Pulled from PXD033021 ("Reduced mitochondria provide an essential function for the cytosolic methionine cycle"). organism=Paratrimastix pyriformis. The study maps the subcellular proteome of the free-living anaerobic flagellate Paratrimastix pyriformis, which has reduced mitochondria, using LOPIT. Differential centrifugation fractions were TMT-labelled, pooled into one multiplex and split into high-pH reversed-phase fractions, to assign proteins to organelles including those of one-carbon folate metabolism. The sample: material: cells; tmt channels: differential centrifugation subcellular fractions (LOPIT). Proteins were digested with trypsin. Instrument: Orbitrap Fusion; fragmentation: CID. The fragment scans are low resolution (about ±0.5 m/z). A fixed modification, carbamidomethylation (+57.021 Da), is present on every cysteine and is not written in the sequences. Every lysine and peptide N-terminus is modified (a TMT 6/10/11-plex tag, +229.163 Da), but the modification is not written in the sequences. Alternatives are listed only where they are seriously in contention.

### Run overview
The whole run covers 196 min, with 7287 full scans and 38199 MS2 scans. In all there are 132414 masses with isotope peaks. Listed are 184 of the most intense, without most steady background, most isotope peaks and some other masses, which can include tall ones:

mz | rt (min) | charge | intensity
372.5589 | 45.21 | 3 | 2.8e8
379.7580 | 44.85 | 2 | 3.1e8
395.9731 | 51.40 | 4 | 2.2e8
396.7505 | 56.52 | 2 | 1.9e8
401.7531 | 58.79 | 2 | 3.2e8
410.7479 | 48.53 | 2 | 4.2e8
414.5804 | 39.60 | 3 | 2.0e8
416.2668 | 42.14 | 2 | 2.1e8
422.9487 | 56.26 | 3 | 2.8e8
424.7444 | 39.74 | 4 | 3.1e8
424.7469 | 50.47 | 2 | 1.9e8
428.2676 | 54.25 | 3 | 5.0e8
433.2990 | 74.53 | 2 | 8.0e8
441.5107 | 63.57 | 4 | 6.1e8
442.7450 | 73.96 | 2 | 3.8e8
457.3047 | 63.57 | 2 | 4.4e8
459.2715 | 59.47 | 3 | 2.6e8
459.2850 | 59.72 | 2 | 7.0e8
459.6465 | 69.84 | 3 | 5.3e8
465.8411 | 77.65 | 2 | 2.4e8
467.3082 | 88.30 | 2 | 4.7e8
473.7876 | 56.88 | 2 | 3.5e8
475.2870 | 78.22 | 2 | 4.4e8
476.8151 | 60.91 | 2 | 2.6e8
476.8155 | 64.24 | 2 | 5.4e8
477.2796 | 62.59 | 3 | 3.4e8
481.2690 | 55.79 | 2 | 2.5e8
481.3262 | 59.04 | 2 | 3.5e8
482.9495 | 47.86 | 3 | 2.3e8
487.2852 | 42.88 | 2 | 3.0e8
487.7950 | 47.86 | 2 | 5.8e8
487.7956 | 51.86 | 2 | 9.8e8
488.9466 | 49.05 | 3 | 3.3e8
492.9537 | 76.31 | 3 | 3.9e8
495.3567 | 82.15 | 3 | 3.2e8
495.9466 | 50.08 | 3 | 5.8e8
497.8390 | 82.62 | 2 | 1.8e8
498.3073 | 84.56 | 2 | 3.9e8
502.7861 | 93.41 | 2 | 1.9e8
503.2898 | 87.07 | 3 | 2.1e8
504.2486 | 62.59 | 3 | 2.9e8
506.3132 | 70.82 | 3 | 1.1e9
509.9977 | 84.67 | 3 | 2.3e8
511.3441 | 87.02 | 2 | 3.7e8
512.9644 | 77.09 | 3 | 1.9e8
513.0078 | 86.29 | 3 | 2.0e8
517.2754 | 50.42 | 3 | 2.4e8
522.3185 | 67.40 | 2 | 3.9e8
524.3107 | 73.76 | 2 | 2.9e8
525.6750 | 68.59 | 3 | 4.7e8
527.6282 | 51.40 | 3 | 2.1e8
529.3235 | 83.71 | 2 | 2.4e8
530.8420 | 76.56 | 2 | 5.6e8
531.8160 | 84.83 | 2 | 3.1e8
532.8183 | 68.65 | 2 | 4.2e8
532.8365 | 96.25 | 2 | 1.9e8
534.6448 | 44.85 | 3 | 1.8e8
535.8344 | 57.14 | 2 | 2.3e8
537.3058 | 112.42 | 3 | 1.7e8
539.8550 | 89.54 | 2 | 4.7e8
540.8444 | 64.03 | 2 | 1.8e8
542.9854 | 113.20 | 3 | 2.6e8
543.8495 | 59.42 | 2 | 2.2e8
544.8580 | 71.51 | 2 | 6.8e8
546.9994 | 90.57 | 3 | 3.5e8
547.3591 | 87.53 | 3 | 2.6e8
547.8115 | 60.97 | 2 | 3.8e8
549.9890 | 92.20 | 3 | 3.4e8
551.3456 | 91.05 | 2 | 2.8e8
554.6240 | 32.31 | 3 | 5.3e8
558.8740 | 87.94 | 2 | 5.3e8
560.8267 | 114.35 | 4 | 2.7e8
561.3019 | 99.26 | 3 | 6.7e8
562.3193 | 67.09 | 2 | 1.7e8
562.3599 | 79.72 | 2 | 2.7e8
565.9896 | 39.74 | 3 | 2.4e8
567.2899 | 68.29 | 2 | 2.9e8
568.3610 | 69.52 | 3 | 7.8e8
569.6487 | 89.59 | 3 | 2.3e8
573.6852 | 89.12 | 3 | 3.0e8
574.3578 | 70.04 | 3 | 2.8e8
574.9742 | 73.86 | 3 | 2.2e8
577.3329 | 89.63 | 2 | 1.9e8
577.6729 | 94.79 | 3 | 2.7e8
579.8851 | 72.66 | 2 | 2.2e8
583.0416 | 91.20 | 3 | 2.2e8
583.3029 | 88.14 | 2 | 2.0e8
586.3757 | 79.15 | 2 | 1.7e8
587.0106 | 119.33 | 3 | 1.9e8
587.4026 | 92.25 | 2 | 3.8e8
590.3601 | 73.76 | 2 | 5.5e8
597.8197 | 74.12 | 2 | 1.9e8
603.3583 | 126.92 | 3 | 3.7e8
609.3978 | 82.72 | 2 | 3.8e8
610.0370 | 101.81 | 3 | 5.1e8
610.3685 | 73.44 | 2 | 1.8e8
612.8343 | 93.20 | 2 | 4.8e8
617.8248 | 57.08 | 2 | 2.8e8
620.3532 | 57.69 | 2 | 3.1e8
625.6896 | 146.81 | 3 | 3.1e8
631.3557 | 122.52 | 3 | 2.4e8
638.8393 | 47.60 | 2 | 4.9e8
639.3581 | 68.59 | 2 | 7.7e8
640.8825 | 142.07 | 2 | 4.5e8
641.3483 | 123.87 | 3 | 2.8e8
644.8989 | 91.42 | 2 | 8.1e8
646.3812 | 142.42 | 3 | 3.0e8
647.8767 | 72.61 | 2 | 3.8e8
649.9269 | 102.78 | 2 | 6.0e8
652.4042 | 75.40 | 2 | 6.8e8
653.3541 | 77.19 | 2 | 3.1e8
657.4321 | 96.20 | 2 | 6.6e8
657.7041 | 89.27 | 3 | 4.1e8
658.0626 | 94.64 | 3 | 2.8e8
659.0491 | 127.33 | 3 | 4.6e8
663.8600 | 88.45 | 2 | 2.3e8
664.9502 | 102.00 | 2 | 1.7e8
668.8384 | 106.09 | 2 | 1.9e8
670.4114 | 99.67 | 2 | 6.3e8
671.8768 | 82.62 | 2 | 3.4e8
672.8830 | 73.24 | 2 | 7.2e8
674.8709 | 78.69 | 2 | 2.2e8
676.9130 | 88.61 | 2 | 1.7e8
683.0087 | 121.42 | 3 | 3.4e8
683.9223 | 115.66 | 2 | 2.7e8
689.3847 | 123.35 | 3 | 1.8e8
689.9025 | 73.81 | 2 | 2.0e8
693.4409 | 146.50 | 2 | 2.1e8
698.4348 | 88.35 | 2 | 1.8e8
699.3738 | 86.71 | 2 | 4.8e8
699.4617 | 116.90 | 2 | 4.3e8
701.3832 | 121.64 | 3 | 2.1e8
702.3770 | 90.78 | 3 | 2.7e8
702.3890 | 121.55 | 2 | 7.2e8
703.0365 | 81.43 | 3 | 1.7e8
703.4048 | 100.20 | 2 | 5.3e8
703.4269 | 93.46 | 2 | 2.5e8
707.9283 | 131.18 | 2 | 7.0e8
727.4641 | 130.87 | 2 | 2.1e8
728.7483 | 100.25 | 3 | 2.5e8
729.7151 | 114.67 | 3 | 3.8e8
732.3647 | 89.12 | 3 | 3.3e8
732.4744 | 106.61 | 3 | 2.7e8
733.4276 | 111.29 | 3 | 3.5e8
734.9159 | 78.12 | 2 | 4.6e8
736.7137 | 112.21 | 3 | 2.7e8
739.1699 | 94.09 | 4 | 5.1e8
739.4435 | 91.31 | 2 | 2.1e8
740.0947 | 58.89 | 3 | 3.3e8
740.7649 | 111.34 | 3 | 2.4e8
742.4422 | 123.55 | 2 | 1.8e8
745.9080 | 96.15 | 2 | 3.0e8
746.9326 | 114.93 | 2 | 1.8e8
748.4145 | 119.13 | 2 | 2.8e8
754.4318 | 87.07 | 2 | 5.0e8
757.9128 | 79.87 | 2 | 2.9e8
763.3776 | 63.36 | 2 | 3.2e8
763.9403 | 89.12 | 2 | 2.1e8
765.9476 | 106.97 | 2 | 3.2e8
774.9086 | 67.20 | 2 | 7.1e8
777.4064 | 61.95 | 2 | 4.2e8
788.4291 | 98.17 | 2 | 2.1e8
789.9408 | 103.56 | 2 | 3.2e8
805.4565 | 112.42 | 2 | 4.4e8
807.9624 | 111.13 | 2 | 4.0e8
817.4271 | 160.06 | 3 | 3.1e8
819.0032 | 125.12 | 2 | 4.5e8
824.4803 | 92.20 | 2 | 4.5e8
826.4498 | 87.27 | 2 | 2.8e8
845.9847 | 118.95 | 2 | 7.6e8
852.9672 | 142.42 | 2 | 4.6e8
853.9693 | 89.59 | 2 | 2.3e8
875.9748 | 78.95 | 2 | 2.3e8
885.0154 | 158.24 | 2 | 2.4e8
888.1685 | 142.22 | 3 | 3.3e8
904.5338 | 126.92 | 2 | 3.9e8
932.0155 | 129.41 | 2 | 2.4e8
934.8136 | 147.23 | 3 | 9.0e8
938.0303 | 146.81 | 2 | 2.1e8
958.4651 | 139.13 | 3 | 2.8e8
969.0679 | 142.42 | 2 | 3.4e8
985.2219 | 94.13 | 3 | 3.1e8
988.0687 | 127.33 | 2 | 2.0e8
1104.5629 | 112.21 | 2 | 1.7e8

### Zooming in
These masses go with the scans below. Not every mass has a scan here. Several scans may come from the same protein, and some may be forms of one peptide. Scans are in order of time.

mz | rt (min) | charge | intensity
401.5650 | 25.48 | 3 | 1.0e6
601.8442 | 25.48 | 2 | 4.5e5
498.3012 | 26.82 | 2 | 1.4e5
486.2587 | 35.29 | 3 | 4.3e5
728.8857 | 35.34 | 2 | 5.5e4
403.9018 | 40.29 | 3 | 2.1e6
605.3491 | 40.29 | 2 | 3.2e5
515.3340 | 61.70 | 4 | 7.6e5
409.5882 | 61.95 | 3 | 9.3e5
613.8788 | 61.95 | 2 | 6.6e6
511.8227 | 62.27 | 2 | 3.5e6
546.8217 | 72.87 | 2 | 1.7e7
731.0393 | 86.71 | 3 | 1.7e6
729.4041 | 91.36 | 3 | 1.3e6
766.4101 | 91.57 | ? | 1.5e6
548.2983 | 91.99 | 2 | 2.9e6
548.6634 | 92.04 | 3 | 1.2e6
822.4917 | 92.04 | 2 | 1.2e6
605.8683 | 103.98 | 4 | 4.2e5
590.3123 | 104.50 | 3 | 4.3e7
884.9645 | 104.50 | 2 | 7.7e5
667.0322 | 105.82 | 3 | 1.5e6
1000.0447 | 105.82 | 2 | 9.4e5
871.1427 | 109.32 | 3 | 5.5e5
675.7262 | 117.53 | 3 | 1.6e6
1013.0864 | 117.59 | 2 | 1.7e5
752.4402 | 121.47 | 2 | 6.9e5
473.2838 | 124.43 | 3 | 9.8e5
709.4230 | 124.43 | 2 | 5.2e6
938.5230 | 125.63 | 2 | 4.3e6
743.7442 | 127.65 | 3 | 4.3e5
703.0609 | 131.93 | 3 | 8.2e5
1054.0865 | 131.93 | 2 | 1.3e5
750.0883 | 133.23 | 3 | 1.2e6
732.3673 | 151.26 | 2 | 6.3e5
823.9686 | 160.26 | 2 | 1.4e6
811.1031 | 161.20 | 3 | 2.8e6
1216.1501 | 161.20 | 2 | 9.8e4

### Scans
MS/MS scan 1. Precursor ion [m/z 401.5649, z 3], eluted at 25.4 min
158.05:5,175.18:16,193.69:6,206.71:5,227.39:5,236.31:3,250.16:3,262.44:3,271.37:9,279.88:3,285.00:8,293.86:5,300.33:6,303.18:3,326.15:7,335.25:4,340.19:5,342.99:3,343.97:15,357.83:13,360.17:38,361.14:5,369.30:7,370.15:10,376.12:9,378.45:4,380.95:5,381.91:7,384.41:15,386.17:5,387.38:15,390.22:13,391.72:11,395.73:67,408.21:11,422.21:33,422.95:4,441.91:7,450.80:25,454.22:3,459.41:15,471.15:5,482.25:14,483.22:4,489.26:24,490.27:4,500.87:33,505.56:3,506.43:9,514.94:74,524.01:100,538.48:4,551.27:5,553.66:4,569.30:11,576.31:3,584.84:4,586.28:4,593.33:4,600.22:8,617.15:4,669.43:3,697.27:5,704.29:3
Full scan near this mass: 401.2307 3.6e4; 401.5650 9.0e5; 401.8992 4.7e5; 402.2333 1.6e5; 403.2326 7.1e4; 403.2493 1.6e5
Peaks accounted for:
- 175.18: y1
- 303.18: y2
- 360.17: y3
- 489.26: y4
- 704.29: y6
- 386.17: b1
- 586.28: b3
- 357.83: b4++
- 422.21: b5++
- 450.80: b6++
- 514.94: b7++
- 482.25: b2-NH3
- 569.30: b3-NH3
- 395.73: precursor-H2O+++
- 361.14: y3 isotope
- 483.22: b2-NH3 isotope
- 490.27: y4 isotope
Assignment: RLSQEGQR
Confidence: near certain
Protein: 40S ribosomal protein S19-1 (PAPYR_9405, A0ABQ8UC38)

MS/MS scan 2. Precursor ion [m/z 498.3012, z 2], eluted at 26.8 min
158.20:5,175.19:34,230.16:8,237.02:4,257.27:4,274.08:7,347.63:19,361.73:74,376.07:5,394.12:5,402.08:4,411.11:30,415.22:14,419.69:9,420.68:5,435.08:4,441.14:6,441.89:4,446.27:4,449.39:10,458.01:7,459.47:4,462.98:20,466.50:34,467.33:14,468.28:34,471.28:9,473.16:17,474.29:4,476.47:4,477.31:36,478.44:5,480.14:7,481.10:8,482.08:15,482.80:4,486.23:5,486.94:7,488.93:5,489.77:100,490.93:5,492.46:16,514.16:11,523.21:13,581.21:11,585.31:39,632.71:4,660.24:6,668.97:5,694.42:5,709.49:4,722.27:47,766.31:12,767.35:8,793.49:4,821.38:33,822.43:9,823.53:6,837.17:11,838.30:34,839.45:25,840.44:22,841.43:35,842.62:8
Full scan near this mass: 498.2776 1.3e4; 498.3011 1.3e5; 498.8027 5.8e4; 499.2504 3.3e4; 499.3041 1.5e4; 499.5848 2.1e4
Peaks accounted for:
- 175.19: y1
- 274.08: y2
- 411.11: y3
- 482.08: y4
- 581.21: y5
- 415.22: b2
- 514.16: b3
- 585.31: b4
- 722.27: b5
- 361.73: b5++
- 821.38: b6
- 394.12: y3-NH3
- 486.23: a3
- 822.43: b6 isotope
Assignment: GQVAHVR
Confidence: near certain
Protein: non-specific serine/threonine protein kinase (PAPYR_3971, A0ABQ8UL25)

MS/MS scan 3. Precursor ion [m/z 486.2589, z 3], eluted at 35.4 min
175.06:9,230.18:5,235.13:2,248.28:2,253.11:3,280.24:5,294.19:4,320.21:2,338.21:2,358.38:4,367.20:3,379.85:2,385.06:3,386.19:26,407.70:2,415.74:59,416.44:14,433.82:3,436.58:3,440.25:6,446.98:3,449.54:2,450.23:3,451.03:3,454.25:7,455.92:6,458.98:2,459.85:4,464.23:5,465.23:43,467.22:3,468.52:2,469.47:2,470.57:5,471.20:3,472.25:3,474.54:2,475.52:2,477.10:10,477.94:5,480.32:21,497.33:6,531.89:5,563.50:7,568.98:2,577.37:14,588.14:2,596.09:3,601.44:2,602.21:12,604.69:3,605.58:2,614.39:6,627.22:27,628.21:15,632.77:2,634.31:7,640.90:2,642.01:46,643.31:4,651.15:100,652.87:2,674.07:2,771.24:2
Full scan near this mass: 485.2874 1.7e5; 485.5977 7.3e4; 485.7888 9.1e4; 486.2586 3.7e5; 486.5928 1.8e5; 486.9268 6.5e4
Peaks accounted for:
- 175.06: y1
- 464.23: y3
- 627.22: y4
- 415.74: b3++
- 577.37: b5++
- 642.01: b6++
- 480.32: precursor-H2O+++
- 628.21: y4 isotope
Assignment: KQDYCER
Confidence: very likely
Protein: tRNA (guanine(37)-N1)-methyltransferase (PAPYR_1245, A0ABQ8USH8)

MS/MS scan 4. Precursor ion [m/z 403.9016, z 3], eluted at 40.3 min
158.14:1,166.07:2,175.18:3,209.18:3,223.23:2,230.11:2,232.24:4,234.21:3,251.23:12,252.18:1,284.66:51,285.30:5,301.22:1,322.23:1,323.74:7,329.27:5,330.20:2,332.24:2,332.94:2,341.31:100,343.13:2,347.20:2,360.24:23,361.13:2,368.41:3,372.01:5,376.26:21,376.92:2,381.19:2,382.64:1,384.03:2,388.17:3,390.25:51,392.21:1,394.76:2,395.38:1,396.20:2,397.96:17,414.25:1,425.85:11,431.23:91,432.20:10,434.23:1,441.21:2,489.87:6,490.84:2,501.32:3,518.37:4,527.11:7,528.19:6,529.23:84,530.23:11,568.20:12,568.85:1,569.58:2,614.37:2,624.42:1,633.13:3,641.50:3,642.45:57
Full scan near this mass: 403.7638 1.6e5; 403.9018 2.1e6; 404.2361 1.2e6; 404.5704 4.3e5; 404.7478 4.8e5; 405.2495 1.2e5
Peaks accounted for:
- 175.18: y1
- 232.24: y2
- 360.24: y3
- 431.23: y4
- 568.20: y5
- 284.66: y5++
- 341.31: y6++
- 441.21: y8++
- 329.27: b1
- 529.23: b3
- 642.45: b4
- 390.25: b5++
- 425.85: b6++
- 489.87: b7++
- 518.37: b8++
- 501.32: a3
- 397.96: precursor-H2O+++
- 361.13: y3 isotope
- 432.20: y4 isotope
- 530.23: b3 isotope
Assignment: VAELHAQGR
Confidence: near certain
Protein: tRNA (guanine(37)-N1)-methyltransferase (PAPYR_1245, A0ABQ8USH8)

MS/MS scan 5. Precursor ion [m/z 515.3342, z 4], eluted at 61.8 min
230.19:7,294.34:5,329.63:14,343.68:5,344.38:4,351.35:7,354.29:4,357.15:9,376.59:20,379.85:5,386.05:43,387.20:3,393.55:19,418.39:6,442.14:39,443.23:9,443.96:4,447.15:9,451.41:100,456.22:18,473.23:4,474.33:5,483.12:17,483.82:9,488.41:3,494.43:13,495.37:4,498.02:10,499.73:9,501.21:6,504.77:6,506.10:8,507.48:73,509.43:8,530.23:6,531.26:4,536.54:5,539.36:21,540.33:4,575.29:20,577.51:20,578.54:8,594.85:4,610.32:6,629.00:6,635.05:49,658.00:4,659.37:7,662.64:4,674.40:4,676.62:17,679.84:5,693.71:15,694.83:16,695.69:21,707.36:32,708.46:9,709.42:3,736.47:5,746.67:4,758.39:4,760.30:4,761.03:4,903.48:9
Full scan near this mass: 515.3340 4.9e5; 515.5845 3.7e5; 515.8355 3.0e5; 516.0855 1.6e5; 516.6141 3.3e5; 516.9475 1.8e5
Peaks accounted for:
- 442.14: y4
- 539.36: y5
- 610.32: y6
- 707.36: y7
- 354.29: y7++
- 903.48: y9
- 736.47: y12++
- 676.62: b6++
- 451.41: b6+++
- 483.82: b7+++
- 507.48: b8+++
- 577.51: b10+++
- 443.23: y4 isotope
- 540.33: y5 isotope
- 708.46: y7 isotope
Assignment: KNPKPVPAPLPGR
Confidence: near certain
Protein: Uncharacterized protein (PAPYR_7800, A0ABQ8UHS6)

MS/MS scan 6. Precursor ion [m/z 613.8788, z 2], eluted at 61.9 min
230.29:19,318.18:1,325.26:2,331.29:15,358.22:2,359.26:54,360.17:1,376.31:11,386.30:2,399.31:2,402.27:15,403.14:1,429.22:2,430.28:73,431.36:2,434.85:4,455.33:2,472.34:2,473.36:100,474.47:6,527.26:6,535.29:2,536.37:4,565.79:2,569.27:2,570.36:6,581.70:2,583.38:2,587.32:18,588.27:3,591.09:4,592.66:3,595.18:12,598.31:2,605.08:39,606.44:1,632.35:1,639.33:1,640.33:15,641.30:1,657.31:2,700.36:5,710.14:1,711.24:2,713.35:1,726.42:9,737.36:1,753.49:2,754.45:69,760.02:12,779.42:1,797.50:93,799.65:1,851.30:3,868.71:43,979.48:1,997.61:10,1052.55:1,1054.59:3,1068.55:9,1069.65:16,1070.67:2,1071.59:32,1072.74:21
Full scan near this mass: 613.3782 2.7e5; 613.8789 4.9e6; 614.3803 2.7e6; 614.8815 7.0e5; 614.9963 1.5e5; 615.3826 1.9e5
Peaks accounted for:
- 376.31: y1
- 473.36: y2
- 868.71: y6
- 434.85: y6++
- 359.26: b1
- 570.36: b3
- 331.29: a1
- 726.42: a5
- 754.45: y5 or b5
- 605.08: precursor-H2O++
- 360.17: b1 isotope
- 474.47: y2 isotope
Assignment: ENPALPK
Confidence: very likely
Protein: PHP domain protein (PAPYR_820, A0ABQ8V139)

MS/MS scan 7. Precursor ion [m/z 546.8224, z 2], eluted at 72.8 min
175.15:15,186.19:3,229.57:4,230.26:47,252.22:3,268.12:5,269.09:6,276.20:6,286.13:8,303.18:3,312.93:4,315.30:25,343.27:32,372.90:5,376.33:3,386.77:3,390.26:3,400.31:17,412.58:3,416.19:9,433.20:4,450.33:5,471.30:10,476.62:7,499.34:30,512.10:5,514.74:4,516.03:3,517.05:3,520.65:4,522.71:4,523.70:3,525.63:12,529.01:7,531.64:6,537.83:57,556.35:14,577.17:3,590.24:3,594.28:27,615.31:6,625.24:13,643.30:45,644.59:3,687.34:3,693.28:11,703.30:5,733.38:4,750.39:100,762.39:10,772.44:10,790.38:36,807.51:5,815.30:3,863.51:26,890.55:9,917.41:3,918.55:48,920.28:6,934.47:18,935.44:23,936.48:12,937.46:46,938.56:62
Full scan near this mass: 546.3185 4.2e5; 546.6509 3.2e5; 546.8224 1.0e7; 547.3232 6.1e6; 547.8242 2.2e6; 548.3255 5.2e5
Peaks accounted for:
- 175.15: y1
- 303.18: y2
- 450.33: y3
- 269.09: y4++
- 594.28: y5
- 693.28: y6
- 750.39: y7
- 343.27: b1
- 400.31: b2
- 499.34: b3
- 556.35: b4
- 643.30: b5
- 790.38: b6
- 918.55: b7
- 286.13: y2-NH3
- 433.20: y3-NH3
- 577.17: y5-NH3
- 733.38: y7-NH3
- 772.44: b6-H2O
- 315.30: a1
- 471.30: a3
- 890.55: a7
- 537.83: precursor-H2O++
Assignment: IGVGSFQR
Confidence: near certain
Protein: 40S ribosomal protein S19-1 (PAPYR_9405, A0ABQ8UC38)

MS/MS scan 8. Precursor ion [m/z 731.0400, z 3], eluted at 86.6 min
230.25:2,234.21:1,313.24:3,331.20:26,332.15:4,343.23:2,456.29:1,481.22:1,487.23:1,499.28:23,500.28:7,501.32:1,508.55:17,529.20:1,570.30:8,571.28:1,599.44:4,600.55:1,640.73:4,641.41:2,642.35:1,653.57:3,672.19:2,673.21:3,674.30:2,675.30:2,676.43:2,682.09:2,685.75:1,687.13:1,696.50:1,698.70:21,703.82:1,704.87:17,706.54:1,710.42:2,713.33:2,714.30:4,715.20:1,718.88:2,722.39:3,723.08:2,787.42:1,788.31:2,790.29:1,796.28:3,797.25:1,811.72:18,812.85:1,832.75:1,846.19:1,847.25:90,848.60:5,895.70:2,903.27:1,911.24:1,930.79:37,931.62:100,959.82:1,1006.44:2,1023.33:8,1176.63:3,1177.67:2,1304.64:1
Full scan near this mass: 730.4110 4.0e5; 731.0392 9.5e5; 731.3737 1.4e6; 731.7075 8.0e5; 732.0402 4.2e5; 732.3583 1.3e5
Peaks accounted for:
- 331.20: y3
- 499.28: y5
- 570.30: y6
- 796.28: y8
- 1176.63: y12
- 508.55: b7++
- 640.73: b10++
- 698.70: b11++
- 811.72: b13++
- 847.25: b14++
- 895.70: b15++
- 930.79: b16++
- 1023.33: b18++
- 313.24: y3-H2O
- 714.30: y14-H2O++
- 500.28: y5 isotope
- 571.28: y6 isotope
- 797.25: y8 isotope
- 1177.67: y12 isotope
Assignment: GAMEQIRPPADPEAPAPSQ
Confidence: near certain
Protein: COMM domain-containing protein (PAPYR_2134, A0ABQ8URS3)

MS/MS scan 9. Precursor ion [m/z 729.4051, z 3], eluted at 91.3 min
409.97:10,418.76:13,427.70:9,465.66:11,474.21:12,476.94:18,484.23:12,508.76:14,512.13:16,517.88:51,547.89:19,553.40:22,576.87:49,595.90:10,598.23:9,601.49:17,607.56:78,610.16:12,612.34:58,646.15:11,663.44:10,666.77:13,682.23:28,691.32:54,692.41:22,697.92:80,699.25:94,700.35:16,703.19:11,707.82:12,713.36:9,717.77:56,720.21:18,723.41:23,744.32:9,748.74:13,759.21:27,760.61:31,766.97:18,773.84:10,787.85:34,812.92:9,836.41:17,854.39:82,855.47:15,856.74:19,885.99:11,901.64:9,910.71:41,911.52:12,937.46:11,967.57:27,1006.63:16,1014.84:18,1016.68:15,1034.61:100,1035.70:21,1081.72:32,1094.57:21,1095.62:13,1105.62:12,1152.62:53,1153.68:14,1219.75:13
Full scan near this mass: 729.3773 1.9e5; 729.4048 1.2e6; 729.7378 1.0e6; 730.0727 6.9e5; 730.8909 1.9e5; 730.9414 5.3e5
Peaks accounted for:
- 612.34: y5
- 699.25: y6
- 937.46: y8
- 1034.61: y9
- 517.88: y9++
- 1105.62: y10
- 553.40: y10++
- 1219.75: y11
- 748.74: y13++
- 691.32: b5
- 854.39: b6
- 967.57: b7
- 1081.72: b8
- 1152.62: b9
- 576.87: b9++
- 744.32: b12++
- 787.85: b13++
- 885.99: b15++
- 1006.63: b17++
- 666.77: y12++ or b11-H2O++
- 836.41: y7 or b14++
- 692.41: b5 isotope
- 700.35: y6 isotope
- 855.47: b6 isotope
- 1035.70: y9 isotope
- 1153.68: b9 isotope
Assignment: YGAGLYINAPTHSPVLQR
Confidence: near certain
Protein: Serine/threonine-protein kinase EDR1 (PAPYR_1625, A0ABQ8UV07)

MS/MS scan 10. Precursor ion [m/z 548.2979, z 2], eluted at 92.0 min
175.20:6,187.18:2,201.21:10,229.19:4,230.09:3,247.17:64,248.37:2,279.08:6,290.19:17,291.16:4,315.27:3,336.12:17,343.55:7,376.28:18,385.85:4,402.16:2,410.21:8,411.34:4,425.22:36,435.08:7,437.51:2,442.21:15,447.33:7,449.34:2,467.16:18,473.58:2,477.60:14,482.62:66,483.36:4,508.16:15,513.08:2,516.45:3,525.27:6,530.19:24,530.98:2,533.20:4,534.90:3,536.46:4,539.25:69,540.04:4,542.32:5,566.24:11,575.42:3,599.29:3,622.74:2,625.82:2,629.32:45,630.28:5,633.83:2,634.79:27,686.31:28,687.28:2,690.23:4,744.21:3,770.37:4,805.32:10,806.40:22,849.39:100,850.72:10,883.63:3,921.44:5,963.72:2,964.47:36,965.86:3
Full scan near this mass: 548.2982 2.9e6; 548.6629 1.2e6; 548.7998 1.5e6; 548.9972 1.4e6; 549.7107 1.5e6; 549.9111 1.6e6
Peaks accounted for:
- 247.17: y2
- 410.21: y3
- 467.16: y4
- 566.24: y5
- 402.16: b2
- 530.19: b3
- 629.32: b4
- 686.31: b5
- 849.39: b6
- 964.47: b7
- 539.25: precursor-H2O++
- 630.28: b4 isotope
- 687.28: b5 isotope
Assignment: ATQVGYDI
Confidence: very likely
Protein: Uncharacterized protein (PAPYR_10955, A0ABQ8U8N3)

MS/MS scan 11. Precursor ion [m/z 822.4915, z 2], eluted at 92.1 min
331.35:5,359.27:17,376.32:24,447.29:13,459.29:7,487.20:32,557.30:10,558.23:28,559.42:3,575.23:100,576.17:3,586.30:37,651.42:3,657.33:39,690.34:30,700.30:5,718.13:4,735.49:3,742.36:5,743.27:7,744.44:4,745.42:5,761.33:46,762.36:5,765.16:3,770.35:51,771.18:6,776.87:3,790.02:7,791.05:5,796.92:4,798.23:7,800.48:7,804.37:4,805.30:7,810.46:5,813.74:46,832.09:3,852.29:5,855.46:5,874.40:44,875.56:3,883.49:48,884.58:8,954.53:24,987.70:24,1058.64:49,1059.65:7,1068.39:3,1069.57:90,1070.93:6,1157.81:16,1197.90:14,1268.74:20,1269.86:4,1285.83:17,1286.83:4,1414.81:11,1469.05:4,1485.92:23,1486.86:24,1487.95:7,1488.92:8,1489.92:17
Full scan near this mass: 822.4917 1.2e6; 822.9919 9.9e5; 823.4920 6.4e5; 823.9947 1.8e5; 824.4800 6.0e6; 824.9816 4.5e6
Peaks accounted for:
- 376.32: y1
- 447.29: y2
- 575.23: y3
- 690.34: y4
- 761.33: y5
- 874.40: y6
- 987.70: y7
- 1058.64: y8
- 1157.81: y9
- 1285.83: y10
- 359.27: b1
- 487.20: b2
- 586.30: b3
- 657.33: b4
- 770.35: b5
- 883.49: b6
- 954.53: b7
- 1069.57: b8
- 1197.90: b9
- 1268.74: b10
- 557.30: y3-H2O
- 743.27: y5-H2O
- 331.35: a1
- 459.29: a2
- 742.36: a5
- 855.46: a6
- 558.23: a3 or y3-NH3
- 813.74: precursor-H2O++
- 576.17: y3 isotope
- 762.36: y5 isotope
- 771.18: b5 isotope
- 875.56: y6 isotope
- 884.58: b6 isotope
- 1059.65: y8 isotope
- 1269.86: b10 isotope
- 1286.83: y10 isotope
Assignment: EQVALLADQAK
Confidence: near certain
Protein: Man1/Src1-like C-terminal domain-containing protein (PAPYR_8339, A0ABQ8UGJ0)

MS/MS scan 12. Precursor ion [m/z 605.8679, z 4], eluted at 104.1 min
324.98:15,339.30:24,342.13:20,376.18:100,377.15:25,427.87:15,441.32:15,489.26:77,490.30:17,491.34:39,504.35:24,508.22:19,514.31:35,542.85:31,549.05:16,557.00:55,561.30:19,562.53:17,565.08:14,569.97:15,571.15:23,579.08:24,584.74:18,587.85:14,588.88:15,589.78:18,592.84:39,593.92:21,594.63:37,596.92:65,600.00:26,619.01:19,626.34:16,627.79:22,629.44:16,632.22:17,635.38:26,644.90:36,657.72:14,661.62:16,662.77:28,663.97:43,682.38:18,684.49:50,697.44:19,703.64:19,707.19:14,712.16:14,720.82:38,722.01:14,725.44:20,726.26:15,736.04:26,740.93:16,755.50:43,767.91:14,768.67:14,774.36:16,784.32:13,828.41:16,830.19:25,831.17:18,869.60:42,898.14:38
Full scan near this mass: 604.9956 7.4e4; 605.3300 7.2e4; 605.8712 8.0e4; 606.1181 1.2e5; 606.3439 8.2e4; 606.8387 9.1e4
Peaks accounted for:
- 376.18: y1
- 489.26: y2
- 626.34: y3
- 697.44: y11++
- 514.31: b5++
- 684.49: b8++
- 740.93: b9++
- 898.14: b13++
- 644.90: b14+++
- 869.60: b12++ or y6
- 377.15: y1 isotope
- 490.30: y2 isotope
Assignment: DLKPDNLLIAADGHLK
Confidence: near certain
Protein: non-specific serine/threonine protein kinase (PAPYR_3971, A0ABQ8UL25)

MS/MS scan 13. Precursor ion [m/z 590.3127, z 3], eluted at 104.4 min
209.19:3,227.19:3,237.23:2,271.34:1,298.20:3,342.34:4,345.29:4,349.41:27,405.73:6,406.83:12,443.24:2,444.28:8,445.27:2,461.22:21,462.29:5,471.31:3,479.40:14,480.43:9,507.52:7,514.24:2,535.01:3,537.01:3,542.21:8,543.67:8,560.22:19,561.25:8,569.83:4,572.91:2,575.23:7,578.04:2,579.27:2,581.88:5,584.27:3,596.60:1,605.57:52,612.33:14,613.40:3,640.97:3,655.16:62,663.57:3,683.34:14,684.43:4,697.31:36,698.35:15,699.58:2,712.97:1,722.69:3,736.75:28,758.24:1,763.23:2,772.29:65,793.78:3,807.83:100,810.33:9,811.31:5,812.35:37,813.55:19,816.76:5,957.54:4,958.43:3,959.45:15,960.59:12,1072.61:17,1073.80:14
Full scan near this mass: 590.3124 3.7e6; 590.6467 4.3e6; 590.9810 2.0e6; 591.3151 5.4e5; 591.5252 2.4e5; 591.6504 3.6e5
Peaks accounted for:
- 227.19: y2
- 298.20: y3
- 461.22: y4
- 560.22: y5
- 697.31: y6
- 349.41: y6++
- 810.33: y7
- 405.73: y7++
- 957.54: y8
- 479.40: y8++
- 543.67: y9++
- 579.27: y10++
- 345.29: b1
- 444.28: b2
- 612.33: b4
- 683.34: b5
- 812.35: b6
- 406.83: b6++
- 959.45: b7
- 1072.61: b8
- 605.57: b9++
- 655.16: b10++
- 736.75: b11++
- 772.29: b12++
- 807.83: b13++
- 542.21: y5-H2O
- 471.31: b7-H2O++
- 445.27: b2 isotope
- 462.29: y4 isotope
- 561.25: y5 isotope
- 613.40: b4 isotope
- 684.43: b5 isotope
- 698.35: y6 isotope
- 811.31: y7 isotope
- 813.55: b6 isotope
- 958.43: y8 isotope
- 960.59: b7 isotope
- 1073.80: b8 isotope
Assignment: DVPAAEFIHVYAAH
Confidence: near certain
Protein: 40S ribosomal protein S19-1 (PAPYR_9405, A0ABQ8UC38)

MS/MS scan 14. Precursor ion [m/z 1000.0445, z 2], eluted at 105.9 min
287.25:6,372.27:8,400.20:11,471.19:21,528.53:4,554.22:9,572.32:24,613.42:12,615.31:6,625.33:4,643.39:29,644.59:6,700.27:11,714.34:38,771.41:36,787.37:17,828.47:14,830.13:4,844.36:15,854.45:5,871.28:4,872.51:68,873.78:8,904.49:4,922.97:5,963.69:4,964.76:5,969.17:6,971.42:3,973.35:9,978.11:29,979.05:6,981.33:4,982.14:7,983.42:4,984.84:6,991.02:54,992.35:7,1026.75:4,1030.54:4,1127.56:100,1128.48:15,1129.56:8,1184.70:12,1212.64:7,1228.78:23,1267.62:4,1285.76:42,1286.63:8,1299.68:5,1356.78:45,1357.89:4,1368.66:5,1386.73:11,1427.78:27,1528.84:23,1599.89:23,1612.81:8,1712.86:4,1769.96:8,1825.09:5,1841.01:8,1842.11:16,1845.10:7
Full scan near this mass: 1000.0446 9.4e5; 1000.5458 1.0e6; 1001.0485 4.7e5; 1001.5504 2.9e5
Peaks accounted for:
- 613.42: y5
- 700.27: y6
- 787.37: y7
- 973.35: y8
- 1030.54: y9
- 1127.56: y10
- 1228.78: y11
- 1285.76: y12
- 1356.78: y13
- 1427.78: y14
- 1528.84: y15
- 1599.89: y16
- 1712.86: y17
- 287.25: b1
- 400.20: b2
- 471.19: b3
- 572.32: b4
- 643.39: b5
- 714.34: b6
- 771.41: b7
- 872.51: b8
- 1026.75: b10
- 1212.64: b11
- 1299.68: b12
- 1386.73: b13
- 1612.81: b15
- 1825.09: b17
- 1267.62: y12-H2O
- 554.22: b4-H2O
- 625.33: b5-H2O
- 854.45: b8-H2O
- 1368.66: b13-H2O
- 372.27: a2
- 615.31: a5
- 844.36: a8
- 1184.70: a11
- 991.02: precursor-H2O++
- 644.59: b5 isotope
- 1128.48: y10 isotope
- 1286.63: y12 isotope
- 1357.89: y13 isotope
Assignment: GIATAAGTPGWSSPEVLR
Confidence: near certain
Protein: Serine/threonine-protein kinase EDR1 (PAPYR_1625, A0ABQ8UV07)

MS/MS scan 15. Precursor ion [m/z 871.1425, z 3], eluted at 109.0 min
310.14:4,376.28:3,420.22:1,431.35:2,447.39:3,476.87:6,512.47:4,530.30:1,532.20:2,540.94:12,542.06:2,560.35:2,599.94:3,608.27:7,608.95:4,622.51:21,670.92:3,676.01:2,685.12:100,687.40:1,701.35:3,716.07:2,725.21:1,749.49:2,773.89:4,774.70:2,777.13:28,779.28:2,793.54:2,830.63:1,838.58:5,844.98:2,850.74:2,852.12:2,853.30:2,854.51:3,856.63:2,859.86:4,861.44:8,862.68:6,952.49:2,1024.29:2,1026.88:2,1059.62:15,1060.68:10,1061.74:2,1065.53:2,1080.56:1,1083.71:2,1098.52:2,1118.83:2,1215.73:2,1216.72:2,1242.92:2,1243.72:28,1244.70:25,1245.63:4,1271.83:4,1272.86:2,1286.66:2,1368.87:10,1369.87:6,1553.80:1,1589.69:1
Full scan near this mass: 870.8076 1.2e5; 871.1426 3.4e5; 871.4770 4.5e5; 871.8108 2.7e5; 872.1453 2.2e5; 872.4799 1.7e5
Peaks accounted for:
- 376.28: y1
- 447.39: y2
- 431.35: y6++
- 1059.62: y8
- 1271.83: y10
- 1368.87: y11
- 685.12: y11++
- 701.35: b4
- 838.58: b5
- 952.49: b6
- 476.87: b6++
- 512.47: b7++
- 540.94: b8++
- 1243.72: b9
- 622.51: b9++
- 670.92: b10++
- 777.13: b12++
- 1118.83: b19++
- 1060.68: y8 isotope
- 1244.70: b9 isotope
- 1272.86: y10 isotope
- 1369.87: y11 isotope
Assignment: NLMLHNAGYPPDPTPGFIAK
Confidence: near certain
Protein: Beta-lactamase (PAPYR_4976, A0ABQ8UL67)

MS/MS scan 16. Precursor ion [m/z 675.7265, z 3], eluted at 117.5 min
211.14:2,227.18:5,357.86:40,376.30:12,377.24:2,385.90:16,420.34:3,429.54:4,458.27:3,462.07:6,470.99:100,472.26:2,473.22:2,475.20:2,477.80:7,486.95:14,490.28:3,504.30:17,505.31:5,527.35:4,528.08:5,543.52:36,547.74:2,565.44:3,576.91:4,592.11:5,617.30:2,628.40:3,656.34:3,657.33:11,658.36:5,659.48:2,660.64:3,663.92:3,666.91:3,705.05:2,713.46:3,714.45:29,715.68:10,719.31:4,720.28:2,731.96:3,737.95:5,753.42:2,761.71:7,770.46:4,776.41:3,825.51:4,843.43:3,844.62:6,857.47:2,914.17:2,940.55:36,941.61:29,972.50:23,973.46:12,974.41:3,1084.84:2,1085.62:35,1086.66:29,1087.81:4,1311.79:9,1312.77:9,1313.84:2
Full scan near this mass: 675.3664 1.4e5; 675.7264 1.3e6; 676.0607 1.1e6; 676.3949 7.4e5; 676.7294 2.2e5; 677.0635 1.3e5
Peaks accounted for:
- 376.30: y1
- 504.30: y2
- 617.30: y3
- 714.45: y4
- 357.86: y4++
- 843.43: y5
- 940.55: y6
- 470.99: y6++
- 527.35: y7++
- 628.40: y9++
- 657.33: b4
- 770.46: b5
- 385.90: b5++
- 857.47: b6
- 972.50: b7
- 486.95: b7++
- 1085.62: b8
- 543.52: b8++
- 1311.79: b10
- 656.34: b10++
- 705.05: b11++
- 477.80: b7-H2O++
- 377.24: y1 isotope
- 505.31: y2 isotope
- 658.36: b4 isotope
- 973.46: b7 isotope
- 1086.66: b8 isotope
- 1312.77: b10 isotope
Assignment: GIQELSDLPEPIQK
Confidence: near certain
Protein: tRNA (guanine(37)-N1)-methyltransferase (PAPYR_1245, A0ABQ8USH8)

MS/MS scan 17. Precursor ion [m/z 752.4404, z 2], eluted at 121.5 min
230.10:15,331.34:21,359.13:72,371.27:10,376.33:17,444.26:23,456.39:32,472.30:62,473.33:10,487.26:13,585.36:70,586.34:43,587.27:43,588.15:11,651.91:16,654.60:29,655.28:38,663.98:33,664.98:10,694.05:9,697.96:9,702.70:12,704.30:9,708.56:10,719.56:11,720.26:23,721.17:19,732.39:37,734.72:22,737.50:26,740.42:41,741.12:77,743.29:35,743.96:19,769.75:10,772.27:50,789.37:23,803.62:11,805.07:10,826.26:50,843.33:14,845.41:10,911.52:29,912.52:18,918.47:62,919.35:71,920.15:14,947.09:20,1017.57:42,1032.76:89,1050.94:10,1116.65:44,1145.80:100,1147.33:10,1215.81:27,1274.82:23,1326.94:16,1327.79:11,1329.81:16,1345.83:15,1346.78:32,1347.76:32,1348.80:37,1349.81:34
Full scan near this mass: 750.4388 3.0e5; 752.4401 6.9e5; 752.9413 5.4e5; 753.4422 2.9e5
Peaks accounted for:
- 487.26: y5
- 586.34: y6
- 772.27: y8
- 919.35: y9
- 1032.76: y10
- 1145.80: y11
- 359.13: b1
- 472.30: b2
- 585.36: b3
- 732.39: b4
- 789.37: b5
- 918.47: b6
- 1017.57: b7
- 1116.65: b8
- 1215.81: b9
- 1329.81: b11
- 371.27: y4-NH3
- 331.34: a1
- 444.26: a2
- 743.29: precursor-H2O++
- 473.33: b2 isotope
Assignment: EILFGEVVVGGR
Confidence: near certain
Protein: Flagellar associated protein (PAPYR_9293, A0ABQ8U8Q7)

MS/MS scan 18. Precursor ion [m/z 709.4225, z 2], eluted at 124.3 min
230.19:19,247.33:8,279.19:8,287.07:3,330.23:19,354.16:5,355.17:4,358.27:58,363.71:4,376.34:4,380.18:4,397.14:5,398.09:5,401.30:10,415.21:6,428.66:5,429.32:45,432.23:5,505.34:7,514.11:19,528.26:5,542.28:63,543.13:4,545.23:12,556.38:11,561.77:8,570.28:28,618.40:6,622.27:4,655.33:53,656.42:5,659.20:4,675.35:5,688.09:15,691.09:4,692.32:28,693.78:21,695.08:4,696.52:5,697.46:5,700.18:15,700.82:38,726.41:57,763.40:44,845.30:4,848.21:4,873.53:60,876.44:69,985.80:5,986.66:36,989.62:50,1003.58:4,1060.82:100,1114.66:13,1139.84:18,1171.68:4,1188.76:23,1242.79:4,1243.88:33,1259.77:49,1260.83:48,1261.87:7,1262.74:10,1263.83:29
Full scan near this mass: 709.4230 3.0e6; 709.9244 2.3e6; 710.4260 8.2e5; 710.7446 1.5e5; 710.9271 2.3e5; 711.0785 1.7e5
Peaks accounted for:
- 432.23: y3
- 545.23: y4
- 692.32: y5
- 763.40: y6
- 876.44: y7
- 989.62: y8
- 358.27: b1
- 429.32: b2
- 542.28: b3
- 655.33: b4
- 726.41: b5
- 873.53: b6
- 986.66: b7
- 1114.66: b8
- 287.07: y2-NH3
- 415.21: y3-NH3
- 528.26: y4-NH3
- 675.35: y5-NH3
- 330.23: a1
- 401.30: a2
- 700.82: precursor-H2O++
- 543.13: b3 isotope
- 656.42: b4 isotope
Assignment: QAILAFLQER
Confidence: near certain
Protein: Man1/Src1-like C-terminal domain-containing protein (PAPYR_8339, A0ABQ8UGJ0)

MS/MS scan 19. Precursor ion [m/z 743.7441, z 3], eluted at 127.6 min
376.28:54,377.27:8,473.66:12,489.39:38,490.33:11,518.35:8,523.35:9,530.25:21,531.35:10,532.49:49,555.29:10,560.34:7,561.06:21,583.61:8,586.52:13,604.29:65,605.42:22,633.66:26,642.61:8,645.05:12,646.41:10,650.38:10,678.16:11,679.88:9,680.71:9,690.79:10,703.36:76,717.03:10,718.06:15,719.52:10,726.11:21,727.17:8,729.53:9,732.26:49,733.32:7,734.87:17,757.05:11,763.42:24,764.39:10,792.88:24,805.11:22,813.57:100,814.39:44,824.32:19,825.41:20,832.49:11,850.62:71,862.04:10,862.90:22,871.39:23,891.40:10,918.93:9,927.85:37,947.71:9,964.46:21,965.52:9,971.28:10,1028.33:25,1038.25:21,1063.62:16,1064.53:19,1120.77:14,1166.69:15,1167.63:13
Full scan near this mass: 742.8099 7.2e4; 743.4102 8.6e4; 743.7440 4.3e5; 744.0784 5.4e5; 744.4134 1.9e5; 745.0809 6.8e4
Peaks accounted for:
- 376.28: y1
- 489.39: y2
- 604.29: y3
- 555.29: y7++
- 1166.69: y8
- 650.38: b4
- 763.42: b5
- 850.62: b6
- 964.46: b7
- 1063.62: b8
- 532.49: b8++
- 561.06: b9++
- 642.61: b10++
- 757.05: b12++
- 813.57: b13++
- 871.39: b14++
- 927.85: b15++
- 862.04: b14-H2O++
- 377.27: y1 isotope
- 490.33: y2 isotope
- 605.42: y3 isotope
- 764.39: b5 isotope
- 965.52: b7 isotope
- 1167.63: y8 isotope
Assignment: ATFTISNVGYDNLDLK
Confidence: near certain
Protein: Flagellar associated protein (PAPYR_9293, A0ABQ8U8Q7)

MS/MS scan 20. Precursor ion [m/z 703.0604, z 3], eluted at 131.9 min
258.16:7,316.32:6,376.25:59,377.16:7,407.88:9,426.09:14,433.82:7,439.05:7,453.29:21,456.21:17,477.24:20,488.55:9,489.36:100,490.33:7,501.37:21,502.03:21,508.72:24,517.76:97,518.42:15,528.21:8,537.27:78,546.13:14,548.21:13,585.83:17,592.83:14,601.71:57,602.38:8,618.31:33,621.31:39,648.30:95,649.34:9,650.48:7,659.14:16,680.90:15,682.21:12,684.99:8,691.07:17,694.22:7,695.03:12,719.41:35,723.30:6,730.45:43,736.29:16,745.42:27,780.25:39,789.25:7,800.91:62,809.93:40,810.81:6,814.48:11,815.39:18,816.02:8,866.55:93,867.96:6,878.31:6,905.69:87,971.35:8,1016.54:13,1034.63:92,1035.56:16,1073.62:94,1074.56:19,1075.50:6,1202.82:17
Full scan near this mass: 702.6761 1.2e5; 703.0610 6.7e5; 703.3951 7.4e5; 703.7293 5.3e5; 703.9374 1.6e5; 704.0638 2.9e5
Peaks accounted for:
- 376.25: y1
- 489.36: y2
- 618.31: y3
- 719.41: y4
- 866.55: y5
- 433.82: y5++
- 1034.63: y7
- 517.76: y7++
- 1202.82: y9
- 601.71: y9++
- 682.21: y10++
- 730.45: y11++
- 501.37: b3
- 648.30: b4
- 453.29: b6++
- 502.03: b7++
- 1073.62: b8
- 537.27: b8++
- 585.83: b9++
- 621.31: b10++
- 695.03: b11++
- 809.93: b13++
- 592.83: y9-H2O++
- 800.91: b13-H2O++
- 745.42: b5 or b12++
- 377.16: y1 isotope
- 490.33: y2 isotope
- 649.34: b4 isotope
- 1035.56: y7 isotope
- 1074.56: b8 isotope
Assignment: SIAFPCPAPAFTEIK
Confidence: near certain
Protein: BRO1-like domain (PAPYR_250, A0ABQ8UWQ6)

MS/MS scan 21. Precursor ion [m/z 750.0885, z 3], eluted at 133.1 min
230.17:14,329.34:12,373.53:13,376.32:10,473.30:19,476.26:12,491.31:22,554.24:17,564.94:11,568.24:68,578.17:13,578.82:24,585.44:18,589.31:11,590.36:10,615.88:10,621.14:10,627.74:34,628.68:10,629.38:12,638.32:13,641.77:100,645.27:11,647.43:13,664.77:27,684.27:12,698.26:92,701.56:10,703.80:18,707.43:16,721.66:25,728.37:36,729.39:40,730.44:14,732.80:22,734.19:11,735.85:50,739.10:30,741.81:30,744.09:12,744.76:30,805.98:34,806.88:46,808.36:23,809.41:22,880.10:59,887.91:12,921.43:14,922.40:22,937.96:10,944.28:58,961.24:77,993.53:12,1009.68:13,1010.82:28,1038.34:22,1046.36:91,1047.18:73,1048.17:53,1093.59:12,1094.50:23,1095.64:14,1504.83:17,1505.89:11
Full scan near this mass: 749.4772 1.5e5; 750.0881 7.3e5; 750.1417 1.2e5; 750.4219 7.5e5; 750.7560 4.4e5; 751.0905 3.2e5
Peaks accounted for:
- 491.31: y4
- 638.32: y5
- 376.32: y6++
- 808.36: y7
- 921.43: y8
- 1093.59: y10
- 703.80: y13++
- 554.24: y15+++
- 329.34: b1
- 476.26: b2
- 589.31: b3
- 373.53: b4++
- 664.77: b10++
- 805.98: b13++
- 473.30: y4-H2O
- 728.37: b4-NH3
Assignment: VFLRPPSETALGLFQMGR
Confidence: near certain
Protein: Xenotropic and polytropic retrovirus receptor 1 (PAPYR_2052, A0ABQ8UTS3)

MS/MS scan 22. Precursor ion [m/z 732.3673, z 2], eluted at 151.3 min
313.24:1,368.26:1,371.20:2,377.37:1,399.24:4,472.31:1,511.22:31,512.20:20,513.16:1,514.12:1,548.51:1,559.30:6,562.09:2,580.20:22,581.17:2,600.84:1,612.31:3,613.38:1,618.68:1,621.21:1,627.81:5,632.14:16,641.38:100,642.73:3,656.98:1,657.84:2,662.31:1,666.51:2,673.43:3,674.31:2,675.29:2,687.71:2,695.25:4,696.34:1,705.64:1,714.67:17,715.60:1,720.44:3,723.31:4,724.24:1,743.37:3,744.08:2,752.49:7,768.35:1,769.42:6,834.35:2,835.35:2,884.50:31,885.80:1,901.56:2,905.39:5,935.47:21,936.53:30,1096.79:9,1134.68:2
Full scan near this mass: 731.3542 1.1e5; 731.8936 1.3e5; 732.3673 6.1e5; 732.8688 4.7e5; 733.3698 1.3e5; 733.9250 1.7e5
Peaks accounted for:
- 580.20: y4
- 695.25: y5
- 905.39: y7
- 559.30: b3
- 769.42: b5
- 884.50: b6
- 723.31: precursor-H2O++
- 581.17: y4 isotope
- 696.34: y5 isotope
Assignment: ELSPLDPDWY
Confidence: near certain
Protein: 40S ribosomal protein S19-1 (PAPYR_9405, A0ABQ8UC38)

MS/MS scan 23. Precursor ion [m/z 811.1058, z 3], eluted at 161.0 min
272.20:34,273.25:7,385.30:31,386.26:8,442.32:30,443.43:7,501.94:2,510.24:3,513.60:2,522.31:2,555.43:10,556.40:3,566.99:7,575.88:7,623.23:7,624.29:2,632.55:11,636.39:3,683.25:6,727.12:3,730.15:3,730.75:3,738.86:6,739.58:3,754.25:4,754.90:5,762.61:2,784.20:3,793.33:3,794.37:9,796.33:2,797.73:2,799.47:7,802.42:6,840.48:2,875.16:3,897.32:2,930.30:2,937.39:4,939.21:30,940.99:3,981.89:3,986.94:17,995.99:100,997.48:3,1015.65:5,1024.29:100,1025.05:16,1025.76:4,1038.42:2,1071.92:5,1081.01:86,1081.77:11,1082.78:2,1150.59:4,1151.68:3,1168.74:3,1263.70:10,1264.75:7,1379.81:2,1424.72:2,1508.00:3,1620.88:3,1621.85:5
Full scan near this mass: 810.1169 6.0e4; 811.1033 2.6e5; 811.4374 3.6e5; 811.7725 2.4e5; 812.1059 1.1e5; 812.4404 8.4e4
Peaks accounted for:
- 272.20: y2
- 385.30: y3
- 442.32: y4
- 555.43: y5
- 1168.74: y10
- 522.31: b2
- 1150.59: b8
- 1263.70: b9
- 1620.88: b12
- 875.16: b13++
- 939.21: b14++
- 995.99: b15++
- 1024.29: b16++
- 1081.01: b17++
- 794.37: y7-NH3
- 632.55: b9++ or y11-H2O++
- 986.94: b15-H2O++ or b15-NH3++
- 386.26: y3 isotope
- 443.43: y4 isotope
- 556.40: y5 isotope
Assignment: YETPESTLIDELQQIGLPR
Confidence: near certain
Protein: COMM domain-containing protein (PAPYR_2134, A0ABQ8URS3)

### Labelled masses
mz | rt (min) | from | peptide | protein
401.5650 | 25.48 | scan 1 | RLSQEGQR | 40S ribosomal protein S19-1 (A0ABQ8UC38)
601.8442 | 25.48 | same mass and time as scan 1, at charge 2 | RLSQEGQR | 40S ribosomal protein S19-1 (A0ABQ8UC38)
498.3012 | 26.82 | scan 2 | GQVAHVR | non-specific serine/threonine protein kinase (A0ABQ8UL25)
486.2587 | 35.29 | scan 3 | KQDYCER | tRNA (guanine(37)-N1)-methyltransferase (A0ABQ8USH8)
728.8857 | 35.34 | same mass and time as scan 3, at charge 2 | KQDYCER | tRNA (guanine(37)-N1)-methyltransferase (A0ABQ8USH8)
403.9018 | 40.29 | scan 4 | VAELHAQGR | tRNA (guanine(37)-N1)-methyltransferase (A0ABQ8USH8)
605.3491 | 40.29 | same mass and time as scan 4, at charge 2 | VAELHAQGR | tRNA (guanine(37)-N1)-methyltransferase (A0ABQ8USH8)
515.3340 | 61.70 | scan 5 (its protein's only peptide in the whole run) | KNPKPVPAPLPGR | Uncharacterized protein (A0ABQ8UHS6) (rests on one peptide)
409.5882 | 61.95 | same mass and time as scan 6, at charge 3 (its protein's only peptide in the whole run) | ENPALPK | PHP domain protein (A0ABQ8V139) (rests on one peptide)
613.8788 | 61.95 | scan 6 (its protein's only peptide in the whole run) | ENPALPK | PHP domain protein (A0ABQ8V139) (rests on one peptide)
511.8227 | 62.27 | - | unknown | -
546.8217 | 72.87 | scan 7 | IGVGSFQR | 40S ribosomal protein S19-1 (A0ABQ8UC38)
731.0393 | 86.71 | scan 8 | GAMEQIRPPADPEAPAPSQ | COMM domain-containing protein (A0ABQ8URS3)
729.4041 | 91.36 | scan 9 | YGAGLYINAPTHSPVLQR | Serine/threonine-protein kinase EDR1 (A0ABQ8UV07)
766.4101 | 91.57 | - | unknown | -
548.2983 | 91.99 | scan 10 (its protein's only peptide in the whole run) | ATQVGYDI | Uncharacterized protein (A0ABQ8U8N3) (rests on one peptide)
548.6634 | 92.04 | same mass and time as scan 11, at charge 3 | EQVALLADQAK | Man1/Src1-like C-terminal domain-containing protein (A0ABQ8UGJ0)
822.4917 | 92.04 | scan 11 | EQVALLADQAK | Man1/Src1-like C-terminal domain-containing protein (A0ABQ8UGJ0)
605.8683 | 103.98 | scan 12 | DLKPDNLLIAADGHLK | non-specific serine/threonine protein kinase (A0ABQ8UL25)
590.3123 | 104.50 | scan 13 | DVPAAEFIHVYAAH | 40S ribosomal protein S19-1 (A0ABQ8UC38)
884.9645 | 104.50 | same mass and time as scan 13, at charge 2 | DVPAAEFIHVYAAH | 40S ribosomal protein S19-1 (A0ABQ8UC38)
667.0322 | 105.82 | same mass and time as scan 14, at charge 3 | GIATAAGTPGWSSPEVLR | Serine/threonine-protein kinase EDR1 (A0ABQ8UV07)
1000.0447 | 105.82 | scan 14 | GIATAAGTPGWSSPEVLR | Serine/threonine-protein kinase EDR1 (A0ABQ8UV07)
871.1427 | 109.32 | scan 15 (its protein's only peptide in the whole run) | NLMLHNAGYPPDPTPGFIAK | Beta-lactamase (A0ABQ8UL67) (rests on one peptide)
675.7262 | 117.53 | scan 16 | GIQELSDLPEPIQK | tRNA (guanine(37)-N1)-methyltransferase (A0ABQ8USH8)
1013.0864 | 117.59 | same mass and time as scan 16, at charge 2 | GIQELSDLPEPIQK | tRNA (guanine(37)-N1)-methyltransferase (A0ABQ8USH8)
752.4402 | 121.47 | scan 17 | EILFGEVVVGGR | Flagellar associated protein (A0ABQ8U8Q7)
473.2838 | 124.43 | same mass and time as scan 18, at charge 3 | QAILAFLQER | Man1/Src1-like C-terminal domain-containing protein (A0ABQ8UGJ0)
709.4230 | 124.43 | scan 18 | QAILAFLQER | Man1/Src1-like C-terminal domain-containing protein (A0ABQ8UGJ0)
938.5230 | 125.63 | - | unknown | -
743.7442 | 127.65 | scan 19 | ATFTISNVGYDNLDLK | Flagellar associated protein (A0ABQ8U8Q7)
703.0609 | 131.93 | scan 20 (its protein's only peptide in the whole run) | SIAFPCPAPAFTEIK | BRO1-like domain (A0ABQ8UWQ6) (rests on one peptide)
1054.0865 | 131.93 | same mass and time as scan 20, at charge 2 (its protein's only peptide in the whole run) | SIAFPCPAPAFTEIK | BRO1-like domain (A0ABQ8UWQ6) (rests on one peptide)
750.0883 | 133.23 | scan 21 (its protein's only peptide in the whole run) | VFLRPPSETALGLFQMGR | Xenotropic and polytropic retrovirus receptor 1 (A0ABQ8UTS3) (rests on one peptide)
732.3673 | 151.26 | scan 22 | ELSPLDPDWY | 40S ribosomal protein S19-1 (A0ABQ8UC38)
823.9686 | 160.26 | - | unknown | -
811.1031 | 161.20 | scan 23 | YETPESTLIDELQQIGLPR | COMM domain-containing protein (A0ABQ8URS3)
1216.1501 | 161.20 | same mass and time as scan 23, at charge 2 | YETPESTLIDELQQIGLPR | COMM domain-containing protein (A0ABQ8URS3)

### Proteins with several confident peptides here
- Scans 1, 7, 13 and 22: 4 peptides of 40S ribosomal protein S19-1 (PAPYR_9405, A0ABQ8UC38). These scans cover residues 18-31, 54-63, 80-87 and 131-138 of its 182 residues.
- Scans 2 and 12: 2 peptides of non-specific serine/threonine protein kinase (PAPYR_3971, A0ABQ8UL25). These scans cover residues 142-148 and 225-240 of its 611 residues.
- Scans 3, 4 and 16: 3 peptides of tRNA (guanine(37)-N1)-methyltransferase (PAPYR_1245, A0ABQ8USH8). These scans cover residues 85-98, 374-382 and 458-464 of its 567 residues.
- Scans 8 and 23: 2 peptides of COMM domain-containing protein (PAPYR_2134, A0ABQ8URS3). These scans cover residues 82-100 and 203-221 of its 221 residues.
- Scans 9 and 14: 2 peptides of Serine/threonine-protein kinase EDR1 (PAPYR_1625, A0ABQ8UV07). These scans cover residues 301-318 and 1433-1450 of its 1587 residues.
- Scans 11 and 18: 2 peptides of Man1/Src1-like C-terminal domain-containing protein (PAPYR_8339, A0ABQ8UGJ0). These scans cover residues 536-545 and 685-695 of its 850 residues.
- Scans 17 and 19: 2 peptides of Flagellar associated protein (PAPYR_9293, A0ABQ8U8Q7). These scans cover residues 220-231 and 677-692 of its 921 residues.